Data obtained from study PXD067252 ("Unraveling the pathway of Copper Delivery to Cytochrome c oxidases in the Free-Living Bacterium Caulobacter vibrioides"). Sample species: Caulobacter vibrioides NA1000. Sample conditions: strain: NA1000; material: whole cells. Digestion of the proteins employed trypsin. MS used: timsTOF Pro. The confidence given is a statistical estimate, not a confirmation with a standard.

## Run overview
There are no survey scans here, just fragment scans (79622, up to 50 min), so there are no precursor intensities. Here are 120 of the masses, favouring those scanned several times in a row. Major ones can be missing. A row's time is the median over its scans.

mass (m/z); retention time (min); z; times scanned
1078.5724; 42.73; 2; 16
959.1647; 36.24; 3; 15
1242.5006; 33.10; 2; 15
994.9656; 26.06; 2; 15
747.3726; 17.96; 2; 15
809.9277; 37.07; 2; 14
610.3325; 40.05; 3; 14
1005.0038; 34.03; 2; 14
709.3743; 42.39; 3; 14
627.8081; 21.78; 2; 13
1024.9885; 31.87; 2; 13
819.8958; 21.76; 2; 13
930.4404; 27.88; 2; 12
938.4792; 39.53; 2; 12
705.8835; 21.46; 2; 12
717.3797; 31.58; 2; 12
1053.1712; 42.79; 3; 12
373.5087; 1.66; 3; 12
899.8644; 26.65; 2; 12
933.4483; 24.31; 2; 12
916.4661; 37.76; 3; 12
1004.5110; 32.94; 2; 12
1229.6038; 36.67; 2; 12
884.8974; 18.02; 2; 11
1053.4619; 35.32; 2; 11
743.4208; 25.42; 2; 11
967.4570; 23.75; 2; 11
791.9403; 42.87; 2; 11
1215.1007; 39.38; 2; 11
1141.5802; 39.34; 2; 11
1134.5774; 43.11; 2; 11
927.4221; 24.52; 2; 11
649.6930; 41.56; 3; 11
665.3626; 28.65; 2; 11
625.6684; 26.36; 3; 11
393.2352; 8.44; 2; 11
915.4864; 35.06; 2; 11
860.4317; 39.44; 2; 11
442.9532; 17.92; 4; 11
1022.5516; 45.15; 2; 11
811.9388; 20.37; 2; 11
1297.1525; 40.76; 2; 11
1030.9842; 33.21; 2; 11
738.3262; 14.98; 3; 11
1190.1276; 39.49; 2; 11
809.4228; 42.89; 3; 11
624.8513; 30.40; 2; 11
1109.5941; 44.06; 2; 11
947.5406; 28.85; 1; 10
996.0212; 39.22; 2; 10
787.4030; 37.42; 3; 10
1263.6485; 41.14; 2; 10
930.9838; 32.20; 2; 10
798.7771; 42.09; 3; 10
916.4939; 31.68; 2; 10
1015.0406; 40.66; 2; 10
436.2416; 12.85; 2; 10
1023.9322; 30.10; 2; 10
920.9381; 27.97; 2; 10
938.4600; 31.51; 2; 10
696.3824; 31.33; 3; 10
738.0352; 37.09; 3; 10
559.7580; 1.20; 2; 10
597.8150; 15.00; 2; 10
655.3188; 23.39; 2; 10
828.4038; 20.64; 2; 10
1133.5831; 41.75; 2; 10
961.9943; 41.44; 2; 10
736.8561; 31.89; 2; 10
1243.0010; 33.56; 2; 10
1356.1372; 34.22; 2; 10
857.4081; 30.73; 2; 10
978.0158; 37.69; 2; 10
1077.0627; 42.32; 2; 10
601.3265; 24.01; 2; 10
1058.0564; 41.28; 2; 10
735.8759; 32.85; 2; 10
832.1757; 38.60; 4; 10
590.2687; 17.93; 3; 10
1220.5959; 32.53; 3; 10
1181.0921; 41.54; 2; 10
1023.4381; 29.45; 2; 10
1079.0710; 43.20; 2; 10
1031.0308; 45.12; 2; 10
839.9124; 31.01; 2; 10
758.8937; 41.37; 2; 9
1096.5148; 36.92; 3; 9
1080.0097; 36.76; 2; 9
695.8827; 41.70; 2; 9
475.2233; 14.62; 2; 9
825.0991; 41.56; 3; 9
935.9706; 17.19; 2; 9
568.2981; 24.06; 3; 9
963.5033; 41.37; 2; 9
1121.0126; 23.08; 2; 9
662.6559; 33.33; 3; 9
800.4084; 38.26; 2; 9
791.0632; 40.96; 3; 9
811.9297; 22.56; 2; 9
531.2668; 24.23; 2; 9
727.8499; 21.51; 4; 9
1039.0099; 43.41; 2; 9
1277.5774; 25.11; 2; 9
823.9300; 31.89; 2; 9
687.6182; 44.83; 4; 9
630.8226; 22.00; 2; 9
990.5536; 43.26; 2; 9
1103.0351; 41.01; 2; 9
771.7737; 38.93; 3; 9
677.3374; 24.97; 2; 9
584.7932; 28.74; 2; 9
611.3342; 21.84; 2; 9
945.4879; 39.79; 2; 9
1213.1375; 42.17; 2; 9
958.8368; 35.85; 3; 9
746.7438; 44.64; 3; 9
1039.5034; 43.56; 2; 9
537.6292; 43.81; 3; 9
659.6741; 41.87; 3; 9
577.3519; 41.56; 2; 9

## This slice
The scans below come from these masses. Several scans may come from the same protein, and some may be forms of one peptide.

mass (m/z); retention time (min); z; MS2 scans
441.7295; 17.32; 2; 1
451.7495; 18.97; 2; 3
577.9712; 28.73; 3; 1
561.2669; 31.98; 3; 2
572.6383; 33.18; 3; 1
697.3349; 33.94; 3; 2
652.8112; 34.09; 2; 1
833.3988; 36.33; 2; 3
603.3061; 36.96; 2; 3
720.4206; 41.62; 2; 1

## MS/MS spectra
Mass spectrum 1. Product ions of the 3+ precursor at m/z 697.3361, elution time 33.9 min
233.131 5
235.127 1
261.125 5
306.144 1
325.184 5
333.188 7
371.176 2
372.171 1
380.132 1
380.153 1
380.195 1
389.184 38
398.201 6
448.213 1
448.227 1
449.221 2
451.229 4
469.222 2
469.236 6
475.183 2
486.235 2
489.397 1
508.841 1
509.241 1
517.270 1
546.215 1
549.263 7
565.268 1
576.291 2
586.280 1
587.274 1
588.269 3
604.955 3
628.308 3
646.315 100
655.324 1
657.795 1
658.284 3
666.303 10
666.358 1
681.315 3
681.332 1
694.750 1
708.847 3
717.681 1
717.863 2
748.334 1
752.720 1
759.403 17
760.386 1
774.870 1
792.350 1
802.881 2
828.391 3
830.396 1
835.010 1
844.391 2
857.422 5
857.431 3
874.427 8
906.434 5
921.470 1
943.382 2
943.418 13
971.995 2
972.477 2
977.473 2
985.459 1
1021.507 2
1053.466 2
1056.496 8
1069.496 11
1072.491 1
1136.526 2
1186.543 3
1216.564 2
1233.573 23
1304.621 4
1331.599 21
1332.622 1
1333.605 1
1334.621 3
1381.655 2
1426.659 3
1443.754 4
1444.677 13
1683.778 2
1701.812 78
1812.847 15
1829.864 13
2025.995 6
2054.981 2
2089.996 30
Call: M[Oxidation]LQPGDKAPDFDLPTDTGR
Estimated confidence: secure
Marked peaks: 646.315 y_6, 1701.812 y_16, 389.184 b_3, 2089.996 precursor, 1233.573 y_11, 1331.599 b_12, 759.403 y_7, 1812.847 y_17-NH3, 1829.864 y_17, 1444.677 b_13, 1069.496 b_10, 666.303 b_12 2+, 874.427 y_8, 549.263 y_5, 333.188 y_3, 398.201 int. PGDK, 233.131 a_2, 857.422 b_8, 261.125 b_2, 325.184 b_3-CH4SO, 906.434 y_17-H2O 2+, 1304.621 y_12, 658.284 b_6, 1426.659 b_13-H2O, 628.308 y_6-H2O, 588.269 int. PDFDL, 475.183 int. PDFD, 971.995 y_18 2+, 1136.526 y_10, 371.176 b_3-H2O, 469.222 b_9-NH3 2+, 1683.778 y_16-H2O, 802.881 y_15 2+, 486.235 b_4, 1021.507 y_9, 1216.564 b_11, 448.213 y_4, 657.795 b_12-NH3 2+

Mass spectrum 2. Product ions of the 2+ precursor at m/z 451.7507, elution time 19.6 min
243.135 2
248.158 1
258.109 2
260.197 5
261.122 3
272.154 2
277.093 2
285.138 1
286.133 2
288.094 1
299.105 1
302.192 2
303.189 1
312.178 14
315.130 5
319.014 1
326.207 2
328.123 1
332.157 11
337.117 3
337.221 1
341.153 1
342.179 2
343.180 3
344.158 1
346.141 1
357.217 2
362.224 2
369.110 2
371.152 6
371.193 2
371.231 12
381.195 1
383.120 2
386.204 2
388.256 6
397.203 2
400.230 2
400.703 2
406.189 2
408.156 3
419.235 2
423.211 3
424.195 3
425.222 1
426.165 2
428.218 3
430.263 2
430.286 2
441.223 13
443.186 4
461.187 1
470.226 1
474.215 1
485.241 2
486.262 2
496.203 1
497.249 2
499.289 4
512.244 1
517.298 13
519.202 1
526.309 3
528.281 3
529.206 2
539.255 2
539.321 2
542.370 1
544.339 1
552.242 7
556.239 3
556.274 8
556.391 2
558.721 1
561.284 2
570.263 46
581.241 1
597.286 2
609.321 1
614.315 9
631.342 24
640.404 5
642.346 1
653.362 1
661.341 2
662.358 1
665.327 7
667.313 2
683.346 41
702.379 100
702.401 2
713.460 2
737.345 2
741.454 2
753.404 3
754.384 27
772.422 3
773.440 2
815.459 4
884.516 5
Call: SLANEQLK
Estimated confidence: secure
Marked peaks: 702.379 y_6, 631.342 y_5, 517.298 y_4, 371.231 y_3-NH3, 614.315 y_5-NH3, 388.256 y_3, 315.130 int. ANE, 260.197 y_2, 443.186 int. ANEQ, 815.459 y_7, 499.289 y_4-H2O, 428.218 int. LANE, 343.180 y_6-NH3 2+, 371.193 int. EQL, 386.204 b_4
Likely co-fragmented peptide: FAIEEHR (2+, m/z 451.23): 312.178 y_2, 441.223 y_3, 570.263 y_4, 683.346 y_5, 754.384 y_6

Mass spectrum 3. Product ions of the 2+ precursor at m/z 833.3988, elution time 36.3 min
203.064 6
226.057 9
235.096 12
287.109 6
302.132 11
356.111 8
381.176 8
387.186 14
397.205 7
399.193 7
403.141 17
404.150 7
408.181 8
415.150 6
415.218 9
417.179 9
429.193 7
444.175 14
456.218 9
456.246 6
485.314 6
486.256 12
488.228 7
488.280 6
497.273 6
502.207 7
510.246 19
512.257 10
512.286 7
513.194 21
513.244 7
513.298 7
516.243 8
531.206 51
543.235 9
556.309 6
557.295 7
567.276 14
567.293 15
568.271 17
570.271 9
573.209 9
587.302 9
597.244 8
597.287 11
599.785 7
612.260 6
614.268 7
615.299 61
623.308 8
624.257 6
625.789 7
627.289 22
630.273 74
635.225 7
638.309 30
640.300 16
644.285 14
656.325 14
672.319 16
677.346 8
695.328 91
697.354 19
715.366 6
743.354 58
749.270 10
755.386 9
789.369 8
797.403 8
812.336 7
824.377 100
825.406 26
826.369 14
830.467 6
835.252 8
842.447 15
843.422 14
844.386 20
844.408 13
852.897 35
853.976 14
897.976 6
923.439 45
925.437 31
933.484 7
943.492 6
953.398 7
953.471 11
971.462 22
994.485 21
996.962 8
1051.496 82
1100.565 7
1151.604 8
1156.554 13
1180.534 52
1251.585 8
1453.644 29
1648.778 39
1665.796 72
Call: LVSDAEGAVEGAGGMFR
Estimated confidence: secure
Marked peaks: 824.377 y_8, 695.328 y_7, 1051.496 y_11, 1665.796 precursor, 615.299 b_6, 743.354 b_8, 1180.534 y_12, 923.439 y_9, 638.309 y_6, 1453.644 y_15, 971.462 b_10, 994.485 y_10, 510.246 y_4, 672.319 b_7, 567.276 y_5, 1156.554 b_13, 486.256 b_5, 953.471 b_10-H2O, 597.287 b_6-H2O, 415.218 b_4, 587.302 a_6, 1251.585 y_13, 397.205 b_4-H2O, 715.366 a_8

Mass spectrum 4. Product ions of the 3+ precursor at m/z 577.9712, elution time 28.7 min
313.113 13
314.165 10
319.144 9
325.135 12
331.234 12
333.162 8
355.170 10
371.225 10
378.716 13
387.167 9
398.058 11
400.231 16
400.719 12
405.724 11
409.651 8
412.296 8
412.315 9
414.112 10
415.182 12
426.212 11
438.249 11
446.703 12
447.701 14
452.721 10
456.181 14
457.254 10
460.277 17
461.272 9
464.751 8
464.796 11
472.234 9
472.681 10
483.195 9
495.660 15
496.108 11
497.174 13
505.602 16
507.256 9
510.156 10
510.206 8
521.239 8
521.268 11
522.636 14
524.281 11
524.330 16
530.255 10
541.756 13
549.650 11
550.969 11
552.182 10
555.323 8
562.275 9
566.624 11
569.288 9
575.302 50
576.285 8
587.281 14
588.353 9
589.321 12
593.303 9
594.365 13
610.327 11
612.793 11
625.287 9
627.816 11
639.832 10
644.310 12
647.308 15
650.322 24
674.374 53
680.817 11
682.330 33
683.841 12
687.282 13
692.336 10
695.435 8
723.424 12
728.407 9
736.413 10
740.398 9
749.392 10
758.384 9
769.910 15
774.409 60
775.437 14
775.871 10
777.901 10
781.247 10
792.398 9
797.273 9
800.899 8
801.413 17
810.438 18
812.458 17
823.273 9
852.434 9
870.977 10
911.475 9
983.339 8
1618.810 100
Call: IGLRPGESM[Oxidation]TVDEAIK
Estimated confidence: secure
Marked peaks: 1618.810 y_15, 674.374 y_6, 575.302 y_5, 810.438 b_8, 460.277 y_4, 594.365 b_6, 415.182 int. VDEA, 331.234 y_3, 723.424 b_7, 405.724 b_8 2+, 627.816 b_12-H2O 2+, 521.268 y_14 3+, 692.336 b_13-H2O 2+, 452.721 y_8-H2O 2+, 758.384 y_7-NH3, 800.899 y_15-H2O 2+

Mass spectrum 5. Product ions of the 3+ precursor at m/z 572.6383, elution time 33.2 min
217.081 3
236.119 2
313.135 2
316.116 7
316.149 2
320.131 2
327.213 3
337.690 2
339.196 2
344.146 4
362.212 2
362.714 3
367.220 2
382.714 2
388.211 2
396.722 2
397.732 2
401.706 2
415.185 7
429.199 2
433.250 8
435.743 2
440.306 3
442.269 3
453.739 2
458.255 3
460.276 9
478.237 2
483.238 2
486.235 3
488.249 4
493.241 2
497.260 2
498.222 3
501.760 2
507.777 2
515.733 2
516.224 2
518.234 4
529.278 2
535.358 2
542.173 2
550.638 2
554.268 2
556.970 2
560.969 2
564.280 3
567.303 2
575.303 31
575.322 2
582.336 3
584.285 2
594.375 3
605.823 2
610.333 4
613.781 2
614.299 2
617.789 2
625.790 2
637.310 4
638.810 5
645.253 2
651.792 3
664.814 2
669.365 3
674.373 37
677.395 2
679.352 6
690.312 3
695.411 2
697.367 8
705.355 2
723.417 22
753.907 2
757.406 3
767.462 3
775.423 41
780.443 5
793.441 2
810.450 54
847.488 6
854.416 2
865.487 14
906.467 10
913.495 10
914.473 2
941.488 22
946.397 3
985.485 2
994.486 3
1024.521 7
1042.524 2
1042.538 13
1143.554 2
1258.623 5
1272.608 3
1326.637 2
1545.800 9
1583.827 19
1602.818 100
Relative to scan 4, this peptide measures about 16.00 Da lighter. The peaks in common include that scan's b_6, b_7, b_8, y_4, y_5 and y_6. Moved by the same mass: that scan's y_15 to 1602.818.
Call: IGLRPGESMTVDEAIK
Estimated confidence: secure
Marked peaks: 1602.818 y_15, 810.450 b_8, 775.423 y_7, 674.373 y_6, 575.303 y_5, 941.488 b_9, 723.417 b_7, 1042.538 b_10, 913.495 a_9, 906.467 y_8, 460.276 y_4, 1545.800 y_14, 316.116 int. DEA, 1024.521 b_10-H2O, 415.185 int. VDEA, 638.810 y_12 2+, 488.249 y_9-H2O 2+, 344.146 int. VDE, 757.406 y_7-H2O, 594.375 b_6, 217.081 int. ES, 327.213 int. GLR, 442.269 y_4-H2O, 337.690 y_6 2+, 362.212 b_7 2+, 320.131 int. SMT, 316.149 int. TVD, 388.211 y_7 2+, 396.722 b_8-H2O 2+, 429.199 int. DEAI, 453.739 y_8 2+

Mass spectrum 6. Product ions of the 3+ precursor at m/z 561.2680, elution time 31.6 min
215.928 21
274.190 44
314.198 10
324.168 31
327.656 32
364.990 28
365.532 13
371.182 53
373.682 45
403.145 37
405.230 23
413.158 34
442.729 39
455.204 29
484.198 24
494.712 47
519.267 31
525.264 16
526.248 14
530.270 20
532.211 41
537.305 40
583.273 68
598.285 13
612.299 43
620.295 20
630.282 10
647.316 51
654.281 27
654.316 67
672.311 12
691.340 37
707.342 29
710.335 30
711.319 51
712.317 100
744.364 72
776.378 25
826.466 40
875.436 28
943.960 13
Compared with scan 3, this peptide measures about 16.00 Da heavier. Shared peaks include scan 3's b_7. Shifted by that mass: scan 3's y_4 to 526.248, y_5 to 583.273, y_6 to 654.316, y_7 to 711.319.
Call: LVSDAEGAVEGAGGM[Oxidation]FR
Estimated confidence: probable
Marked peaks: 583.273 y_5, 654.316 y_6, 711.319 y_7, 327.656 y_6 2+, 519.267 y_5-CH4SO, 875.436 y_9-CH4SO, 526.248 y_4, 672.311 b_7

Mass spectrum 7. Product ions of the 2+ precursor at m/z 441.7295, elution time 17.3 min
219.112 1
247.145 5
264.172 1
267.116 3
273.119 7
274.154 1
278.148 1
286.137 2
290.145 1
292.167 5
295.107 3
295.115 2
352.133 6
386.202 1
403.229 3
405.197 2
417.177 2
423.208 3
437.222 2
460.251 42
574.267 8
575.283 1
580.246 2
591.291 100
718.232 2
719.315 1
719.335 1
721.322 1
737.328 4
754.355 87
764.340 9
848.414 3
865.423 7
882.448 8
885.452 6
Call: KYMGIDR
Estimated confidence: secure
Marked peaks: 591.291 y_5, 754.355 y_6, 460.251 y_4, 574.267 y_5-NH3, 882.448 precursor, 273.119 y_2-NH3, 352.133 int. YMG, 292.167 b_2, 737.328 y_6-NH3, 423.208 b_3, 403.229 y_3, 405.197 b_3-H2O, 417.177 int. MGID, 290.145 y_2, 264.172 a_2, 274.154 b_2-H2O, 386.202 y_3-NH3

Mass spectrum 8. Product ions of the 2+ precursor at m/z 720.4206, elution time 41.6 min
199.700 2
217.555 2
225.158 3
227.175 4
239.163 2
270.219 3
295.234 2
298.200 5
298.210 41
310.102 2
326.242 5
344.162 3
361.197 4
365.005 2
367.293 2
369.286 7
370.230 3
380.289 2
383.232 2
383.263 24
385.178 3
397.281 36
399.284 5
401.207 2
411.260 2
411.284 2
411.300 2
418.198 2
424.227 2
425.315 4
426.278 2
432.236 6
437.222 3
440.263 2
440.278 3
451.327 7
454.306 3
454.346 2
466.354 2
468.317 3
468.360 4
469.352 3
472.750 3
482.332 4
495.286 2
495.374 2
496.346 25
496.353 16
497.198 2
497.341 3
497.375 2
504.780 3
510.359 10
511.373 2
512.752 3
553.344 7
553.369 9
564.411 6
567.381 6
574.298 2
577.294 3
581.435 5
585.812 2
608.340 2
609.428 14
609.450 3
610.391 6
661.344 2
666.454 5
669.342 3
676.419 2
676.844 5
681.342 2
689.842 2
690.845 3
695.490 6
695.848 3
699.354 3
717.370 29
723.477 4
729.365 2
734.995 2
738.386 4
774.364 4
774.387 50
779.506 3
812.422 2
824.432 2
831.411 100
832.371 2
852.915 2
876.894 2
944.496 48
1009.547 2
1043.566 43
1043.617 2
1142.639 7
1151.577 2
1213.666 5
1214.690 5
Call: LIAVVLGGPSTAWR
Estimated confidence: secure
Marked peaks: 831.411 y_8, 774.387 y_7, 944.496 y_9, 1043.566 y_10, 298.210 b_3, 397.281 b_4, 717.370 y_6, 383.263 int. IAVV, 496.353 b_5, 609.428 b_6, 1142.639 y_11, 369.286 a_4, 432.236 y_3, 1213.666 y_12, 581.435 a_6, 666.454 b_7, 723.477 b_8, 361.197 y_2, 227.175 b_2, 270.219 a_3, 699.354 y_6-H2O, 472.750 y_9 2+

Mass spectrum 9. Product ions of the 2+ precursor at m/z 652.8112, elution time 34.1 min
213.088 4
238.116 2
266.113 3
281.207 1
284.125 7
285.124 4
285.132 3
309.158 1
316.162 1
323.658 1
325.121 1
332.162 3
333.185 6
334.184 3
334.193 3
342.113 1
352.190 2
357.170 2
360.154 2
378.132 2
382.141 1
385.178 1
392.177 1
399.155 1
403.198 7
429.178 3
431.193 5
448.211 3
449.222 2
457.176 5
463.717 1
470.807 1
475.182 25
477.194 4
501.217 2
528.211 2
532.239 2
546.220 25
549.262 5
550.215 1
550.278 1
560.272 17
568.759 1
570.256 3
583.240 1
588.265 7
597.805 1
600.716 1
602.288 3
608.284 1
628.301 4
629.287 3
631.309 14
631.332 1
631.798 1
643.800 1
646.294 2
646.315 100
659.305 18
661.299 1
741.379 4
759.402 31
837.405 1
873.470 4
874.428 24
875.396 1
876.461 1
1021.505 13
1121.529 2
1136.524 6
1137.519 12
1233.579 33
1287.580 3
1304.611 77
Compared with scan 1, the neutral mass is about 785.38 Da lighter. The peaks in common include that scan's y_4, y_5, y_6, y_7, y_8, y_9, y_10 and y_11. Shifted by that mass: scan 1's b_10 to 284.125 (b_3 here), b_11 to 431.193 (b_4 here), b_12 to 546.220 (b_5 here), b_13 to 659.305 (b_6 here).
Call: APDFDLPTDTGR
Estimated confidence: secure
Marked peaks: 646.315 y_6, 1304.611 precursor, 1233.579 y_11, 759.402 y_7, 475.182 int. PDFD, 546.220 b_5, 874.428 y_8, 659.305 b_6, 631.309 a_6, 1021.505 y_9, 403.198 a_4, 284.125 b_3, 588.265 int. PDFDL, 1136.524 y_10, 333.185 y_3, 431.193 b_4, 549.262 y_5, 628.301 y_6-H2O, 213.088 int. PD, 741.379 y_7-H2O, 629.287 y_6-NH3, 448.211 y_4, 266.113 b_3-H2O, 528.211 b_5-H2O, 532.239 y_5-NH3, 378.132 int. DFD, 360.154 int. PDF, 608.284 y_11-H2O 2+, 316.162 y_3-NH3, 643.800 precursor-H2O 2+, 323.658 y_6 2+, 568.759 y_10 2+

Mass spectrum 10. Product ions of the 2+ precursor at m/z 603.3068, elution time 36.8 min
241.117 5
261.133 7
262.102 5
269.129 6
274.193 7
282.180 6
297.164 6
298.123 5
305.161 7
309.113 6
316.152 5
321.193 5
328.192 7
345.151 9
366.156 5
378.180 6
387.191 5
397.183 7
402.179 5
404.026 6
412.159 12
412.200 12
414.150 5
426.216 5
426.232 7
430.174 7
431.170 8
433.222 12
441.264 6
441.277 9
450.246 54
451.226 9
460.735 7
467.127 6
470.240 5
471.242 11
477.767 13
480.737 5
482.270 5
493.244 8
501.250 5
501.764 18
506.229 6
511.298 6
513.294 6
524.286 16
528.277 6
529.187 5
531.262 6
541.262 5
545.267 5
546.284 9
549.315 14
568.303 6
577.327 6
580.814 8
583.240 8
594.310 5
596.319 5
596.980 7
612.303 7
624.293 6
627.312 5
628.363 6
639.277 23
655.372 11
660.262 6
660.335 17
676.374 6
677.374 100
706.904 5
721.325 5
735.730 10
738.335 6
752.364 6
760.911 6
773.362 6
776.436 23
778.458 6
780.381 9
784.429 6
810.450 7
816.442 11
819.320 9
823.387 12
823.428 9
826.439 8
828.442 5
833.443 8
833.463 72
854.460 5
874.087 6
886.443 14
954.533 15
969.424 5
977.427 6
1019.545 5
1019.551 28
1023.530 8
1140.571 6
Call: GEWGVQVGAFR
Estimated confidence: secure
Marked peaks: 677.374 y_6, 833.463 y_8, 450.246 y_4, 776.436 y_7, 501.764 y_9-NH3 2+, 549.315 y_5, 433.222 y_4-NH3, 412.159 b_4-H2O, 816.442 y_8-NH3, 430.174 b_4, 305.161 y_2-NH3, 402.179 a_4, 1019.545 y_9

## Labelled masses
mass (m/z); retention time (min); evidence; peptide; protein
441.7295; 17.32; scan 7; KYMGIDR; thioredoxin-dependent peroxiredoxin (A0A0H3CAR2)
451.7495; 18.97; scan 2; SLANEQLK; crbA
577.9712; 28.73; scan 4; IGLRPGESM[Oxidation]TVDEAIK; crbA
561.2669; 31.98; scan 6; LVSDAEGAVEGAGGM[Oxidation]FR; crbA
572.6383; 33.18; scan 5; IGLRPGESMTVDEAIK; crbA
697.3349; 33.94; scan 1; M[Oxidation]LQPGDKAPDFDLPTDTGR; thioredoxin-dependent peroxiredoxin (A0A0H3CAR2)
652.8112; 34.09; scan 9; APDFDLPTDTGR; thioredoxin-dependent peroxiredoxin (A0A0H3CAR2)
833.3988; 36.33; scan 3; LVSDAEGAVEGAGGMFR; crbA
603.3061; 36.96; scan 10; GEWGVQVGAFR; crbA
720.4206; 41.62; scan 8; LIAVVLGGPSTAWR; crbA

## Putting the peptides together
- Scans 1, 7 and 9: 3 peptides of thioredoxin-dependent peroxiredoxin (CCNA_01947, A0A0H3CAR2). These scans cover residues 1-19 and 112-118 of its 153 residues.
- Scans 2, 3, 4, 5, 6, 8 and 10: 5 peptides of D-alanyl-D-alanine serine-type carboxypeptidase CrbA (crbA, A0A0H3C8K5). These scans cover residues 128-143, 273-286, 376-386, 389-396 and 405-421 of its 451 residues.